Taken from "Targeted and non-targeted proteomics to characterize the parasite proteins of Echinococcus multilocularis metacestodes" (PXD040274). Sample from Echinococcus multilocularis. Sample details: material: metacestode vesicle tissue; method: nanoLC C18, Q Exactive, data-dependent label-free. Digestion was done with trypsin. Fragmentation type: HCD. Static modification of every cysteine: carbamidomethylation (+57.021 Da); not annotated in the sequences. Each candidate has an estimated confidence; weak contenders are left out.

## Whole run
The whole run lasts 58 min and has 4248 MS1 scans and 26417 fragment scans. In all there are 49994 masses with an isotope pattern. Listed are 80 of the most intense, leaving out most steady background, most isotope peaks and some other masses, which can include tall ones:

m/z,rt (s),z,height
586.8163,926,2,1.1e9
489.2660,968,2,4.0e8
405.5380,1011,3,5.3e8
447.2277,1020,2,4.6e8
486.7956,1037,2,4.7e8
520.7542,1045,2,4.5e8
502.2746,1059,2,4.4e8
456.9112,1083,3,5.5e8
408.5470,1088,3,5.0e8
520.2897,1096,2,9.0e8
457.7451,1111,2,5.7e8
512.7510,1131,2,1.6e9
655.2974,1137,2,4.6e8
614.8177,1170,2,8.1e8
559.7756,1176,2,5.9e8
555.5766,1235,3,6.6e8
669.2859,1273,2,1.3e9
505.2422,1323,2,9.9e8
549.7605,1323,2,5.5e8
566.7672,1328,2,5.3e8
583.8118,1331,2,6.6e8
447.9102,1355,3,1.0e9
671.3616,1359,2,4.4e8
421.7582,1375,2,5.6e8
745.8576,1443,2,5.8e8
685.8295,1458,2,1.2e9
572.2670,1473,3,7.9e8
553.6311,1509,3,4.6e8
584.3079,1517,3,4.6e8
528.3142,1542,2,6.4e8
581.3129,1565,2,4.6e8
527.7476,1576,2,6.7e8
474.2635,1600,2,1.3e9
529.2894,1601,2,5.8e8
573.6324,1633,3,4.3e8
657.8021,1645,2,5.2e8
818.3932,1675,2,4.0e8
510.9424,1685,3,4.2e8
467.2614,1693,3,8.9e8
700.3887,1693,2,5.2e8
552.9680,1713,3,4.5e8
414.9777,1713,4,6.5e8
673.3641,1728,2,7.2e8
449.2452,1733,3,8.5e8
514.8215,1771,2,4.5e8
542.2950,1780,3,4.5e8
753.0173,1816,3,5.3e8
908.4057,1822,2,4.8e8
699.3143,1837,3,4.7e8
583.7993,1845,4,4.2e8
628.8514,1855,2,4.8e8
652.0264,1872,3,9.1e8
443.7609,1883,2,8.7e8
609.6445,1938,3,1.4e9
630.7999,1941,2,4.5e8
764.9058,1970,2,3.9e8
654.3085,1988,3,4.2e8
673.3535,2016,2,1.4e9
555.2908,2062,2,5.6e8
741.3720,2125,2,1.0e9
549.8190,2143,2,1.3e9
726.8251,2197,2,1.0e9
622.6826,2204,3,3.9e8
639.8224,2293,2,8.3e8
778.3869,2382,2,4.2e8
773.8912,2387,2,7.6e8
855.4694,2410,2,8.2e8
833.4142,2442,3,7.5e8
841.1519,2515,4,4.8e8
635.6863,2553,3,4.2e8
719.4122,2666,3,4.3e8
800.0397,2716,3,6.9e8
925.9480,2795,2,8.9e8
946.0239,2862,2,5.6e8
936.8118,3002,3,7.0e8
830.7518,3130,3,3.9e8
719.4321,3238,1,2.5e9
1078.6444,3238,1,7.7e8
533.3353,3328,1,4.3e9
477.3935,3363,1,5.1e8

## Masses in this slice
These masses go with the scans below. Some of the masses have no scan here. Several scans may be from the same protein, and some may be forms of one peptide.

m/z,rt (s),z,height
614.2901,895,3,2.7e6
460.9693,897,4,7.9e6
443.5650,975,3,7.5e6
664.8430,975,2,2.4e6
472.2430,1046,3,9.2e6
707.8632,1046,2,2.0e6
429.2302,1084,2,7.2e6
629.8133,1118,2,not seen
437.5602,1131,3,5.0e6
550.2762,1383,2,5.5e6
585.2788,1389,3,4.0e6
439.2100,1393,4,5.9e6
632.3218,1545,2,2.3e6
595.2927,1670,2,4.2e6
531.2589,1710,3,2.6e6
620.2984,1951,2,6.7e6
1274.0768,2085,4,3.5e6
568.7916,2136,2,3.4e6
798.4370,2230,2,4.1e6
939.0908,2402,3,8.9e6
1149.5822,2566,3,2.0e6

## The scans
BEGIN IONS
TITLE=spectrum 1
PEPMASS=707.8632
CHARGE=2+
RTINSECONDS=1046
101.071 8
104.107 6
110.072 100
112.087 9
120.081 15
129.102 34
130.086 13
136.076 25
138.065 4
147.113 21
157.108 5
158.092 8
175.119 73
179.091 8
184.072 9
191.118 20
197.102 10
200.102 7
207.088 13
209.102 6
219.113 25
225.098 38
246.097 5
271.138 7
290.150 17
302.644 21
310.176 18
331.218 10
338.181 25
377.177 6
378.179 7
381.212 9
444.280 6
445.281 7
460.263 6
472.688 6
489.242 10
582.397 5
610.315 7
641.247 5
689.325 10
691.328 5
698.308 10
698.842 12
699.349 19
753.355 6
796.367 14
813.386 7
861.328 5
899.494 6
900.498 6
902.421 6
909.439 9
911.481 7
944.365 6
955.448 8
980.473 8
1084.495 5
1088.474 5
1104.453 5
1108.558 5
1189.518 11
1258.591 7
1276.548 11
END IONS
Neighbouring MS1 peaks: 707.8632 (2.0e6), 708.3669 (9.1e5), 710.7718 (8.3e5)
Best hit: AFAQAISHEERR
Estimated confidence: 0.99
Explained peaks: Q immonium at 101.071, H immonium at 110.072, R-NH3 immonium at 112.087, F immonium at 120.081, y1-H2O at 157.108, y1-NH3 at 158.092, y1 at 175.119, a2 at 191.118, internal SH-CO at 197.102, internal AQ at 200.102, internal SH-H2O at 207.088, b2 at 219.113, internal SH at 225.098, internal AQA at 271.138, b3 at 290.150, y2 at 331.218, internal ISH at 338.181, y3 at 460.263, b5 at 489.242, parent-H2O++ at 698.842, parent-NH3++ at 699.349, y6-NH3 at 796.367, y6 at 813.386, y7-NH3 at 909.439, b9 at 955.448, y8-NH3 at 980.473, b10 at 1084.495, y9-NH3 at 1108.558

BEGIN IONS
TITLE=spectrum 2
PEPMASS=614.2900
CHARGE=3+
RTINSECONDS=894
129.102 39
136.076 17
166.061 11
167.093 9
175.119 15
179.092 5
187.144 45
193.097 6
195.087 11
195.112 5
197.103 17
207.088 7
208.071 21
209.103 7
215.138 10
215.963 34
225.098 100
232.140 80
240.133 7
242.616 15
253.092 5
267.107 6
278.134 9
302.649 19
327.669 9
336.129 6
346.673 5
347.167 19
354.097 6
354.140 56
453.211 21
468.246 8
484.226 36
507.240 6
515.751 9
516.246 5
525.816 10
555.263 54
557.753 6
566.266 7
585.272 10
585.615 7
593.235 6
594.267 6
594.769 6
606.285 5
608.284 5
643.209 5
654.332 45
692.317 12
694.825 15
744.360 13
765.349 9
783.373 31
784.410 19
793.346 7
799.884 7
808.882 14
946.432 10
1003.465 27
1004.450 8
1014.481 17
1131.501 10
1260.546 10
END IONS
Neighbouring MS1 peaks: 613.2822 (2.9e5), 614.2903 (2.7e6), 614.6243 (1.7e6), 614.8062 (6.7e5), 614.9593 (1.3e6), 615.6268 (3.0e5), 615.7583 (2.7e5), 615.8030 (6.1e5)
Best hit: SHEVKEQGYEVAHDGR
Estimated confidence: 0.99
Explained peaks: Y immonium at 136.076, y1 at 175.119, a2 at 197.103, b2-H2O at 207.088, internal AH at 209.103, b2 at 225.098, y2 at 232.140, y4++ at 242.616, internal HD at 253.092, internal HE at 267.107, y5++ at 278.134, y6++ at 327.669, b3-H2O at 336.129, b6-H2O++ at 346.673, y3 at 347.167, b3 at 354.140, b4 at 453.211, y4 at 484.226, y5 at 555.263, y10-NH3++ at 557.753, y10++ at 566.266, b10++ at 594.267, b10++ isotope at 594.769, parent-H2O+++ at 608.284, y6 at 654.332, y12++ at 694.825, y13++ at 744.360, y7 at 783.373, y14-H2O++ at 799.884, y14++ at 808.882, y8 at 946.432, y9 at 1003.465, y11 at 1260.546

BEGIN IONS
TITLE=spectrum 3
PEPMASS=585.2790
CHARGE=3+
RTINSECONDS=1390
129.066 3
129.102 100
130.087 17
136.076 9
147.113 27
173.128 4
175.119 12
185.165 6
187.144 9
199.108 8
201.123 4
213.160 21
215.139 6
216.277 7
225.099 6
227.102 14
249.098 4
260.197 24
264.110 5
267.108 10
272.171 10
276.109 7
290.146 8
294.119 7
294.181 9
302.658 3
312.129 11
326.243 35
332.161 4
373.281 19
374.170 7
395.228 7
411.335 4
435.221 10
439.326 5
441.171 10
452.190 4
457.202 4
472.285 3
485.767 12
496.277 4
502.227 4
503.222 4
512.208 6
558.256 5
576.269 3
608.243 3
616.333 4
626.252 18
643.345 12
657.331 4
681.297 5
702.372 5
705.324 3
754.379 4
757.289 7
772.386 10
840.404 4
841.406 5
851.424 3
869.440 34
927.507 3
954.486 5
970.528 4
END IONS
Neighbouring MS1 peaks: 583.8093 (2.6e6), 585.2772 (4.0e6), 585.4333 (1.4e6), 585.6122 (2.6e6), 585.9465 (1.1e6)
Best hit: SSHEAGGMKPEFTTFK
Estimated confidence: 0.99
Explained peaks: y1-H2O at 129.102, y1-NH3 at 130.087, y1 at 147.113, b6-H2O++ at 276.109, b3-H2O at 294.119, y2 at 294.181, b3 at 312.129, internal PEF at 374.170, y3 at 395.228, y7++ at 435.221, b4 at 441.171, y4 at 496.277, b5 at 512.208, internal PEFTT at 576.269, b7-H2O at 608.243, b7 at 626.252, y5 at 643.345, y12++ at 657.331, y6-H2O at 754.379, b8 at 757.289, y6 at 772.386, y7-H2O at 851.424, y7 at 869.440

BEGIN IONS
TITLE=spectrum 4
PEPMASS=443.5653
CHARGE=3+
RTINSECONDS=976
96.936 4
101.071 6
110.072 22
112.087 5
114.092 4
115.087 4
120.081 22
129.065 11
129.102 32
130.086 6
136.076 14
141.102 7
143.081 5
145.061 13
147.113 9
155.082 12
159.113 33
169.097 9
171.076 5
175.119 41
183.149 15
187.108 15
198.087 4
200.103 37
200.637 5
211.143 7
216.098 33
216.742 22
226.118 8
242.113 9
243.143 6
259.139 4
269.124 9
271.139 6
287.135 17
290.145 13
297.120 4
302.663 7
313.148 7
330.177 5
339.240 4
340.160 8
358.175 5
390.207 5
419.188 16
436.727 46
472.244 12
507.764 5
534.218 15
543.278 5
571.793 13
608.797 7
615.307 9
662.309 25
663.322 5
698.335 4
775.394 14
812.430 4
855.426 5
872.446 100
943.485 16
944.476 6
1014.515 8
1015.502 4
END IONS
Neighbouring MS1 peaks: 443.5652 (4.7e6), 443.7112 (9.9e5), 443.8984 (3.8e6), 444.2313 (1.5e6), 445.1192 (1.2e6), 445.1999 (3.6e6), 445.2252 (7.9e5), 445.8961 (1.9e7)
Best hit: VSGAAAPLKDEDR
Estimated confidence: 0.99
Explained peaks: internal GA-CO at 101.071, R-NH3 immonium at 112.087, internal AA-CO at 115.087, internal GA at 129.065, internal AA at 143.081, internal SG at 145.061, a2 at 159.113, b2-H2O at 169.097, y1 at 175.119, internal PL-CO at 183.149, b2 at 187.108, internal SGA-H2O at 198.087, internal GAA at 200.103, internal PL at 211.143, internal SGA at 216.098, b3-H2O at 226.118, internal GAAA at 271.139, internal SGAA at 287.135, y2 at 290.145, internal PLK at 339.240, y3 at 419.188, y7++ at 436.727, y8++ at 472.244, y9++ at 507.764, y4 at 534.218, y10++ at 543.278, y11++ at 571.793, y12++ at 615.307, y5 at 662.309, internal PLKDED at 698.335, y6 at 775.394, y7-NH3 at 855.426, y7 at 872.446, y8 at 943.485, y9 at 1014.515

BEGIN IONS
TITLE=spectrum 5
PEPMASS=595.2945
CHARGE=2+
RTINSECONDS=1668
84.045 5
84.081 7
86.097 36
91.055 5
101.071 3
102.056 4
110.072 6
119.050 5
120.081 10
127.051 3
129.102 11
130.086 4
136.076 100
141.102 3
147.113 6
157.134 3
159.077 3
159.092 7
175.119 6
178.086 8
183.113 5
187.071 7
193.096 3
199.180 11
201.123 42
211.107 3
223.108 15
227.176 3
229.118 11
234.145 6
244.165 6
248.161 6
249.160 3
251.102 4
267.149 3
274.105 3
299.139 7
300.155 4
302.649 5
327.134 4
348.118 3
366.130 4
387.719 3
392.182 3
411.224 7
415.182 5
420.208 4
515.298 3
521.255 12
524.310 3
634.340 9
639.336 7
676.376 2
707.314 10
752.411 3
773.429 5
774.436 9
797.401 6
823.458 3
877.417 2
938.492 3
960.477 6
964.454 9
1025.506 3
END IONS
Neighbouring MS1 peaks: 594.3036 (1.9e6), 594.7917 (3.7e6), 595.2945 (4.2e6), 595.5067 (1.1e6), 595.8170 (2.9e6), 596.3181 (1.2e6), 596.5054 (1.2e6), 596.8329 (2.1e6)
Best hit: YSDAIDLYTK via the M+1 peak
Estimated confidence: 0.99
Explained peaks: K-NH3 immonium at 84.081, L/I immonium at 86.097, y1-H2O at 129.102, y1-NH3 at 130.086, Y immonium at 136.076, y1 at 147.113, internal DA-CO at 159.077, internal DA at 187.071, internal ID-CO at 201.123, a2 at 223.108, internal ID at 229.118, y2 at 248.161, b2 at 251.102, internal SDA at 274.105, internal DAI at 300.155, b3-H2O at 348.118, b3 at 366.130, internal DLY at 392.182, y3 at 411.224, internal DAID at 415.182, y4 at 524.310, y5 at 639.336, y6 at 752.411, y7 at 823.458, y8 at 938.492, y9 at 1025.506

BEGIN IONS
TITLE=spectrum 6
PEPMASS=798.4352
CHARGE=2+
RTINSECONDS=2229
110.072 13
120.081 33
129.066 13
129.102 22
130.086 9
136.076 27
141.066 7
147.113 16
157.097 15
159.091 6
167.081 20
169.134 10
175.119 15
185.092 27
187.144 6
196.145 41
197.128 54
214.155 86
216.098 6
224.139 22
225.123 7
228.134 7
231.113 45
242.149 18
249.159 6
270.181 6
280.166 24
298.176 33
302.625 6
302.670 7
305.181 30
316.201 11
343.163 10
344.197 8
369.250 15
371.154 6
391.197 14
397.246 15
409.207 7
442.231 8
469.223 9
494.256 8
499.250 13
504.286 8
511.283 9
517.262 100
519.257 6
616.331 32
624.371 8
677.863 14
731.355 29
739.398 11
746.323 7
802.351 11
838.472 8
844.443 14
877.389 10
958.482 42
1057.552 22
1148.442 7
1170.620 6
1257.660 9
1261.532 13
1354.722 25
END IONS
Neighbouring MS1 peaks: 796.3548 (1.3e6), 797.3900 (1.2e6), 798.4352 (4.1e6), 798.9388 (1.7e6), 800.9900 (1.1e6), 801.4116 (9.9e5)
Best hit: QLPSLVNIDVPDGTK
Estimated confidence: 0.99
Explained peaks: y1-H2O at 129.102, y1-NH3 at 130.086, y1 at 147.113, internal PS-CO at 157.097, internal PS-H2O at 167.081, internal VP-CO at 169.134, internal PS at 185.092, internal VP at 197.128, a2 at 214.155, b2-H2O at 224.139, b2-NH3 at 225.123, internal NI at 228.134, b2 at 242.149, internal LPS-H2O at 280.166, internal LPS at 298.176, y3 at 305.181, internal NID at 343.163, internal PDGT at 371.154, internal PSLV at 397.246, b4-NH3 at 409.207, internal VNID at 442.231, y5-H2O at 499.250, internal PSLVN at 511.283, y5 at 517.262, y6 at 616.331, internal PSLVNI at 624.371, y13++ at 677.863, y7 at 731.355, y8 at 844.443, y9 at 958.482, y10 at 1057.552, y12 at 1257.660, y13 at 1354.722

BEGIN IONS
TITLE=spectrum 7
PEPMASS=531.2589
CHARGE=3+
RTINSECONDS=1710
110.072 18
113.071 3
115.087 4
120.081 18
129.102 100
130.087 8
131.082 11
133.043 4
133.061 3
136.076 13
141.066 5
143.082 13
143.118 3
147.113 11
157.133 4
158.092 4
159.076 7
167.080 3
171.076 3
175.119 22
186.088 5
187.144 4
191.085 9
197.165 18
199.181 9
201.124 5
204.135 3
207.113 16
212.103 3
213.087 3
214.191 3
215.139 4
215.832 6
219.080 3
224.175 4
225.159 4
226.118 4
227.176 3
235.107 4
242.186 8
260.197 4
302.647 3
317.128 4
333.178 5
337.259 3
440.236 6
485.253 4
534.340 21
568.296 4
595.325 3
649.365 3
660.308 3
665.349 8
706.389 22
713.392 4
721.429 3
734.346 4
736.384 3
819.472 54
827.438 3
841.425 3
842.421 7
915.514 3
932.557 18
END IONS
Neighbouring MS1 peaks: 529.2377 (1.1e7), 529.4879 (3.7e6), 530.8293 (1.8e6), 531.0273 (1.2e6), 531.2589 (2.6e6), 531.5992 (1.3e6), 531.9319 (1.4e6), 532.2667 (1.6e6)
Best hit: ASANMAMGHYNLALK
Estimated confidence: 0.90
Explained peaks: H immonium at 110.072, y1-H2O at 129.102, y1-NH3 at 130.087, a2 at 131.082, Y immonium at 136.076, b2-H2O at 141.066, y1 at 147.113, b2 at 159.076, b3-H2O at 212.103, y2-H2O at 242.186, y2 at 260.197, y6 at 721.429, y8 at 915.514

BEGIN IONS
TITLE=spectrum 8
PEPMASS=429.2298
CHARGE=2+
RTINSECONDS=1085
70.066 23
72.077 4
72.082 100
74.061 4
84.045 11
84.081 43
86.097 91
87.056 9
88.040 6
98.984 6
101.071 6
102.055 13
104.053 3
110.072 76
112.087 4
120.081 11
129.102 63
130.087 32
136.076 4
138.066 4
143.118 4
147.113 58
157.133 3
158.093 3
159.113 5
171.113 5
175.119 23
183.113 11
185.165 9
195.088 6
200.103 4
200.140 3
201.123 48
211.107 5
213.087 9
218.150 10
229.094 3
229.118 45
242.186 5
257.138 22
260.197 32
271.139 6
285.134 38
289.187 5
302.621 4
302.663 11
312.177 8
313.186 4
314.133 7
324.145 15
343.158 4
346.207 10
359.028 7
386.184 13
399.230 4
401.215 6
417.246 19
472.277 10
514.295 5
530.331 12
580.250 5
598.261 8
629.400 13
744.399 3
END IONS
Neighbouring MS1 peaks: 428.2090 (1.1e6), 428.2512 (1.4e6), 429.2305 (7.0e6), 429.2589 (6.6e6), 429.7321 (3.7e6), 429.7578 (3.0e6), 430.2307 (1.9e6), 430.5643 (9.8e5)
Best hit: HFTPDIK
Estimated confidence: 0.95
Explained peaks: P immonium at 70.066, T immonium at 74.061, K-NH3 immonium at 84.081, L/I immonium at 86.097, D immonium at 88.040, H immonium at 110.072, F immonium at 120.081, y1-H2O at 129.102, y1-NH3 at 130.087, y1 at 147.113, internal DI-CO at 201.123, internal PD at 213.087, internal DI at 229.118, y2-H2O at 242.186, a2 at 257.138, y2 at 260.197, b2 at 285.134, internal TPD at 314.133, b3 at 386.184, y4 at 472.277, b5-H2O at 580.250, b5 at 598.261

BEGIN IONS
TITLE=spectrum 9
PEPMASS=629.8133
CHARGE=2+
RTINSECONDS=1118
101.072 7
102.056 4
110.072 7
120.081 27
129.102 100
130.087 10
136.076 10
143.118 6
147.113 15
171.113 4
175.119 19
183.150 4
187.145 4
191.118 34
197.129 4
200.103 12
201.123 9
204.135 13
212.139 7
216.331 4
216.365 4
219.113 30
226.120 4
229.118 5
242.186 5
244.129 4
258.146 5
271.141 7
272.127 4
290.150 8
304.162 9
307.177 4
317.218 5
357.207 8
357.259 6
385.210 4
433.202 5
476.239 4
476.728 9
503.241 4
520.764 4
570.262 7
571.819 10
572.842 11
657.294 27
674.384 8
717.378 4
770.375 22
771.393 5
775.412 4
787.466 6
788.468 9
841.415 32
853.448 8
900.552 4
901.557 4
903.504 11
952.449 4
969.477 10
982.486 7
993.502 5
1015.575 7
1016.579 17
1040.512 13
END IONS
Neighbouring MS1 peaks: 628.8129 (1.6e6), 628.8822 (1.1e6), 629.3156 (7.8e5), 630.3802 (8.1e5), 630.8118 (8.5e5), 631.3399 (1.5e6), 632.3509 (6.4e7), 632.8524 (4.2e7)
Against scan 1, the neutral mass is about 156.10 Da lighter. The peaks in common include that scan's b2, b3 and y1. Moved by the same mass: that scan's y3 to 304.162 (y2 here), y6 to 657.294 (y5 here).
Best hit: AFAQAISHEER
Estimated confidence: 0.99
Explained peaks: Q immonium at 101.072, E immonium at 102.056, H immonium at 110.072, F immonium at 120.081, y1 at 175.119, a2 at 191.118, internal AQ at 200.103, internal IS at 201.123, b2 at 219.113, internal AQA at 271.141, b3 at 290.150, y2 at 304.162, y3 at 433.202, y8-H2O++ at 476.239, y8-NH3++ at 476.728, y9++ at 520.764, y4 at 570.262, y5 at 657.294, y6 at 770.375, y7 at 841.415, y8-NH3 at 952.449, y8 at 969.477, y9 at 1040.512
Likely interfering peptide: IKDILGNKVEK (2+), giving y1 at 147.113, b2 at 242.186, y6 at 674.384, y7 at 787.466, y8 at 900.552, y9 at 1015.575

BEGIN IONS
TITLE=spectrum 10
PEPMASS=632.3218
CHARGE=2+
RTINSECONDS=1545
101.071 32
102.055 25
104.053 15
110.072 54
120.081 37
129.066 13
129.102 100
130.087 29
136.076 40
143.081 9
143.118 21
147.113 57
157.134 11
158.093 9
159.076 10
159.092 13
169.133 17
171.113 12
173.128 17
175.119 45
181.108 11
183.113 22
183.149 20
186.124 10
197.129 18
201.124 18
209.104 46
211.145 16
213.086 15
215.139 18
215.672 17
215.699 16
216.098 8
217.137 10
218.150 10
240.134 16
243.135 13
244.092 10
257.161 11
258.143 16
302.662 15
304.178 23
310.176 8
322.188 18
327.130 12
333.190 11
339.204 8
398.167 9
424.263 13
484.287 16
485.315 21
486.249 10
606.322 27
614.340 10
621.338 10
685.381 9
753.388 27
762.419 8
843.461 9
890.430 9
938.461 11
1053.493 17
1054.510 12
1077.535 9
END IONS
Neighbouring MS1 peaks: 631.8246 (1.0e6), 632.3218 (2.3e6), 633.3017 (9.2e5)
Best hit: LPDNAFSASSVR
Estimated confidence: 0.90
Explained peaks: F immonium at 120.081, y1-NH3 at 158.093, y1 at 175.119, a2 at 183.149, b2 at 211.145, y2-NH3 at 257.161, y6 at 606.322, y7 at 753.388, y9 at 938.461, y10 at 1053.493

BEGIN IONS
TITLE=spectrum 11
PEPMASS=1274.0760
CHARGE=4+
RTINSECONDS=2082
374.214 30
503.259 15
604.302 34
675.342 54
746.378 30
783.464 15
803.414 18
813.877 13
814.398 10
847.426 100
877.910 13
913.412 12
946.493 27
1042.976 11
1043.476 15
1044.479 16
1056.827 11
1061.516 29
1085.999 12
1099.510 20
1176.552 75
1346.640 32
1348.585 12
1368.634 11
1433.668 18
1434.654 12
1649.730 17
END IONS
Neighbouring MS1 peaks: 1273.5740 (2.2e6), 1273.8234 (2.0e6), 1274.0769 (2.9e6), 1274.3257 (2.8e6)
Best hit: no confident match

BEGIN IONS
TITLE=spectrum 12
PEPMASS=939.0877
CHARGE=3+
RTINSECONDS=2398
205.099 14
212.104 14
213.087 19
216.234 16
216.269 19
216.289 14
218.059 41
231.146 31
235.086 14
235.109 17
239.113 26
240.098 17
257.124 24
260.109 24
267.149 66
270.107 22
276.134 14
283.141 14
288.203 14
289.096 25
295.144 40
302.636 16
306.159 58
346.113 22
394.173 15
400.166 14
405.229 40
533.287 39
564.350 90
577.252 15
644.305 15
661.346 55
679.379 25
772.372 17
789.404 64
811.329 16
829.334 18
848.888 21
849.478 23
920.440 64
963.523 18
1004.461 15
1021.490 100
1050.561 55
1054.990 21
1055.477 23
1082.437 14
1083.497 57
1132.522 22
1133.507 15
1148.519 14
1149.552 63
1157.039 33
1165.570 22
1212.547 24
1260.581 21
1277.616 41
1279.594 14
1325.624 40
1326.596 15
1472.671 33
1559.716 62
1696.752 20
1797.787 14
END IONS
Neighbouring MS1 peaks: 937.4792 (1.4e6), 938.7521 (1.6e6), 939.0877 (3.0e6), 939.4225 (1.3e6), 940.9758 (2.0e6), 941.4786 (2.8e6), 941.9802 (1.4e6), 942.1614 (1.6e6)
Best hit: GVGCQ[Deamidated]FGPDVTHSFCDSNGLDYIIR
Estimated confidence: 0.50
Lower-ranked matches: GVGCQFGPDVTHSFCDSNGLDYIIR via the M+1 peak (0.40)
Either deamidation, or the instrument picked a heavier isotope.
Explained peaks under the best match: internal GPD at 270.107, y2 at 288.203, y4 at 564.350, y5 at 679.379, y14++ at 848.888, y7 at 849.478, y8 at 963.523, y9 at 1050.561, y18++ at 1054.990, y19++ at 1083.497, y20-NH3++ at 1148.519, y20++ at 1157.039, y10 at 1165.570, y21-H2O++ at 1212.547, y11 at 1325.624, y12 at 1472.671, y13 at 1559.716, y14 at 1696.752, y15 at 1797.787

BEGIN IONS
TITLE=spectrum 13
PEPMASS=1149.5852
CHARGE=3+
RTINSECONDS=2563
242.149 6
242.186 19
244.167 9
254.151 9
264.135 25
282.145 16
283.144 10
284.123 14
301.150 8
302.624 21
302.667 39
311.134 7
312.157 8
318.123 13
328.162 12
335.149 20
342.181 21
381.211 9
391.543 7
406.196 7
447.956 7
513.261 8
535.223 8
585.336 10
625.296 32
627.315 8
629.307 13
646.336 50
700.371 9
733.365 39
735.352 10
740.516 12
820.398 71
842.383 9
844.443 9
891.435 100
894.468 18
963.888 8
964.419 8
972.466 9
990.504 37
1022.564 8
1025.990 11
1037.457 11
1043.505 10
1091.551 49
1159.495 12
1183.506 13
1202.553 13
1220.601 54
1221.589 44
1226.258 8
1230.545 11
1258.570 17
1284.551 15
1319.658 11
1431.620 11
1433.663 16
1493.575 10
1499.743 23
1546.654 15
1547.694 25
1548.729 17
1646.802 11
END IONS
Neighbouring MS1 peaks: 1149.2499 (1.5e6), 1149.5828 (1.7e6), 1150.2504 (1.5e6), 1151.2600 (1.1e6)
Best hit: LKPPFPADVGLFGCPTTVNNVETVASSPTICR via the M+2 peak
Estimated confidence: 0.65
Lower-ranked matches: LKPPFPADVGLFGCPTTVN[Deamidated]NVETVASSPTICR via the M+1 peak (0.15); LKPPFPADVGLFGCPTTVNN[Deamidated]VETVASSPTICR via the M+1 peak (0.10)
Either deamidation, or the instrument picked a heavier isotope.
Explained peaks under the best match: b2 at 242.186, internal PAD at 284.123, y2-NH3 at 318.123, internal VNN at 328.162, y2 at 335.149, internal PPF at 342.181, internal PPFPAD at 625.296, internal PFPADV at 627.315, y5-NH3 at 629.307, y5 at 646.336, y6 at 733.365, y7 at 820.398, y8 at 891.435, y9 at 990.504, b10 at 1022.564, y10 at 1091.551, y11 at 1220.601, y12 at 1319.658, y15 at 1646.802

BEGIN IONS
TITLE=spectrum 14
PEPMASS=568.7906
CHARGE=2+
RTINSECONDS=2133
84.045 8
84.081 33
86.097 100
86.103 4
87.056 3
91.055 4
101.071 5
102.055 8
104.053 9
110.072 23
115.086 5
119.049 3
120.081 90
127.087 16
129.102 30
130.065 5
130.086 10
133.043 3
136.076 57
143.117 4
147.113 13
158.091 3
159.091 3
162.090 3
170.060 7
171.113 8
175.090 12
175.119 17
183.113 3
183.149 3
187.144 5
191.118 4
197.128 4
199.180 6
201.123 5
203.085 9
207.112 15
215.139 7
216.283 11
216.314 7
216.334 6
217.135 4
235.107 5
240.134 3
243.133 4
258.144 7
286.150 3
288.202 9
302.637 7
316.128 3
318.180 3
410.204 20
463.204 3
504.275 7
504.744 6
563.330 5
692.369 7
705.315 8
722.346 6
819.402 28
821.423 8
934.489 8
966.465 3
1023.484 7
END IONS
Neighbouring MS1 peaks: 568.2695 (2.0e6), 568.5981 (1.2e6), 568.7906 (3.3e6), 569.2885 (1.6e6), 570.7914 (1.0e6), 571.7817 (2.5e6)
Best hit: unidentified

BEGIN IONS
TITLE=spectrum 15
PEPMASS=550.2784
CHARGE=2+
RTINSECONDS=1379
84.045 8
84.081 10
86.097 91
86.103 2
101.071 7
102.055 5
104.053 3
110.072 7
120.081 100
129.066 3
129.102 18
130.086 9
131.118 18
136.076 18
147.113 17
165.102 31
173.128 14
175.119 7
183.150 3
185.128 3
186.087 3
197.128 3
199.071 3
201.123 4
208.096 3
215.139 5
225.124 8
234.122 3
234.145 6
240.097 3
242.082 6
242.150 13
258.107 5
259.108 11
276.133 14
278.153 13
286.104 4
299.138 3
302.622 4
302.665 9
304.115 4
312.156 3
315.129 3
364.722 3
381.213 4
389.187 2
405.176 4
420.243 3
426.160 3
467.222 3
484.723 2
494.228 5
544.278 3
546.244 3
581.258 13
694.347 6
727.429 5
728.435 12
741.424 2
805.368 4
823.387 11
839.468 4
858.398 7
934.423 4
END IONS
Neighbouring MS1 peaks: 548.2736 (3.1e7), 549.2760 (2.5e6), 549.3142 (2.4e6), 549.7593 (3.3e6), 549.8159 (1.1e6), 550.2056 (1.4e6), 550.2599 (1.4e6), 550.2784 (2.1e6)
Best hit: IQANEYFSK
Estimated confidence: 0.90
Explained peaks: E-H2O immonium at 84.045, K-NH3 immonium at 84.081, L/I immonium at 86.097, Q immonium at 101.071, E immonium at 102.055, F immonium at 120.081, y1-H2O at 129.102, y1-NH3 at 130.086, Y immonium at 136.076, y1 at 147.113, internal AN at 186.087, b2-NH3 at 225.124, y2 at 234.145, b2 at 242.150, internal ANE at 315.129, y3 at 381.213, y8-H2O++ at 484.723, y4 at 544.278, y7 at 858.398
Likely interfering peptide: FQEISSEMK (2+), giving b2 at 276.133, y2 at 278.153, b3 at 405.176, y4 at 494.228, y5 at 581.258, y6 at 694.347, y7 at 823.387

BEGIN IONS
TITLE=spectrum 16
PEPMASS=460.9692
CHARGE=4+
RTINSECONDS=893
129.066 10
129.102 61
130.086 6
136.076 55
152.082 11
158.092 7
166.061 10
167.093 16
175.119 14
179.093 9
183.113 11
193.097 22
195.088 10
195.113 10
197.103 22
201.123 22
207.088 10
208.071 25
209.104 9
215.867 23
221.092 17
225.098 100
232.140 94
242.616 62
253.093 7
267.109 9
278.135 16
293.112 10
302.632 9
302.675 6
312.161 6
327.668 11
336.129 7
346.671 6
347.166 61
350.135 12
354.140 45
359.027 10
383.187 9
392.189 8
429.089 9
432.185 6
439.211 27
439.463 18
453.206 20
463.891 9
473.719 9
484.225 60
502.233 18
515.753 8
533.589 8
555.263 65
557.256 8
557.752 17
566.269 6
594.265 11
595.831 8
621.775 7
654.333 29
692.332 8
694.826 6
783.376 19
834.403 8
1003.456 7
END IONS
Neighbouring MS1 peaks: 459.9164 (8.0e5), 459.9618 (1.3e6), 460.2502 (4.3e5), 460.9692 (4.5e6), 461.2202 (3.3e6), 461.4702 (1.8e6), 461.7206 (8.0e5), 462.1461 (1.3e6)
Same neutral mass as scan 2, in a different charge state and at about the same time. Shared peaks include that scan's y5, y5++, y6, y6++, y7, y9, y10++ and y12++.
Best hit: SHEVKEQGYEVAHDGR
Estimated confidence: 0.99
Explained peaks: Y immonium at 136.076, y1-NH3 at 158.092, y1 at 175.119, internal GY-CO at 193.097, a2 at 197.103, b2-H2O at 207.088, internal AH at 209.104, internal GY at 221.092, b2 at 225.098, y2 at 232.140, y4++ at 242.616, internal HD at 253.093, internal HE at 267.109, y5++ at 278.135, internal YE at 293.112, y6++ at 327.668, b3-H2O at 336.129, b6-H2O++ at 346.671, y3 at 347.166, internal GYE at 350.135, b3 at 354.140, y7-H2O++ at 383.187, y7++ at 392.189, b8-H2O++ at 439.211, b4 at 453.206, y8++ at 473.719, y4 at 484.225, y9++ at 502.233, y5 at 555.263, y10-H2O++ at 557.256, y10-NH3++ at 557.752, y10++ at 566.269, b10++ at 594.265, y11-H2O++ at 621.775, y6 at 654.333, b6-H2O at 692.332, y12++ at 694.826, y7 at 783.376, y9 at 1003.456

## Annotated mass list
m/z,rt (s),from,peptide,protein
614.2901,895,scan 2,SHEVKEQGYEVAHDGR,protein-serine/threonine phosphatase (A0A068YJ16)
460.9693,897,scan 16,SHEVKEQGYEVAHDGR,protein-serine/threonine phosphatase (A0A068YJ16)
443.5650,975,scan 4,VSGAAAPLKDEDR,"NADH dehydrogenase [ubiquinone] flavoprotein 1, mitochondrial (A0A068XW09)"
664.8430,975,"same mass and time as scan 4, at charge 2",VSGAAAPLKDEDR,"NADH dehydrogenase [ubiquinone] flavoprotein 1, mitochondrial (A0A068XW09)"
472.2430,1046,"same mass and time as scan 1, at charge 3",AFAQAISHEERR,protein-serine/threonine phosphatase (A0A068YJ16)
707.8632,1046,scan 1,AFAQAISHEERR,protein-serine/threonine phosphatase (A0A068YJ16)
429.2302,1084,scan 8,HFTPDIK,"NADH dehydrogenase [ubiquinone] flavoprotein 1, mitochondrial (A0A068XW09)"
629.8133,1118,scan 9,AFAQAISHEER,protein-serine/threonine phosphatase (A0A068YJ16)
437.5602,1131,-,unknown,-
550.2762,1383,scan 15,IQANEYFSK,protein-serine/threonine phosphatase (A0A068YJ16)
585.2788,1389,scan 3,SSHEAGGMKPEFTTFK,protein-serine/threonine phosphatase (A0A068YJ16)
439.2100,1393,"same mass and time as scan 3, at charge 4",SSHEAGGMKPEFTTFK,protein-serine/threonine phosphatase (A0A068YJ16)
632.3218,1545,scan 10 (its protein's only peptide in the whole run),LPDNAFSASSVR,Discoidin domain containing receptor 2 (A0A068Y6I0) (rests on one peptide)
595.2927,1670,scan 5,YSDAIDLYTK via the M+1 peak,protein-serine/threonine phosphatase (A0A068YJ16)
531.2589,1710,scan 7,ASANMAMGHYNLALK,protein-serine/threonine phosphatase (A0A068YJ16)
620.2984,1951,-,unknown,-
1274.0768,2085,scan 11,unknown,-
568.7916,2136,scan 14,unknown,-
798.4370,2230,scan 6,QLPSLVNIDVPDGTK,protein-serine/threonine phosphatase (A0A068YJ16)
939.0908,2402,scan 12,GVGCQ[Deamidated]FGPDVTHSFCDSNGLDYIIR (uncertain),protein-serine/threonine phosphatase (A0A068YJ16)
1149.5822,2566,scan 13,LKPPFPADVGLFGCPTTVNNVETVASSPTICR via the M+2 peak (uncertain),"NADH dehydrogenase [ubiquinone] flavoprotein 1, mitochondrial (A0A068XW09)"

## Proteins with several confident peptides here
- Scans 1, 2, 3, 5, 6, 7, 9, 12, 15 and 16: 9 peptides of protein-serine/threonine phosphatase (EmuJ_001102500, A0A068YJ16). These scans cover residues 14-22, 25-34, 83-97, 127-138, 206-220, 385-425 and 450-465 of its 486 residues.
- Scans 4, 8 and 13: 3 peptides of NADH dehydrogenase [ubiquinone] flavoprotein 1, mitochondrial (EmuJ_000366000, A0A068XW09). These scans cover residues 28-40, 225-256 and 441-447 of its 463 residues.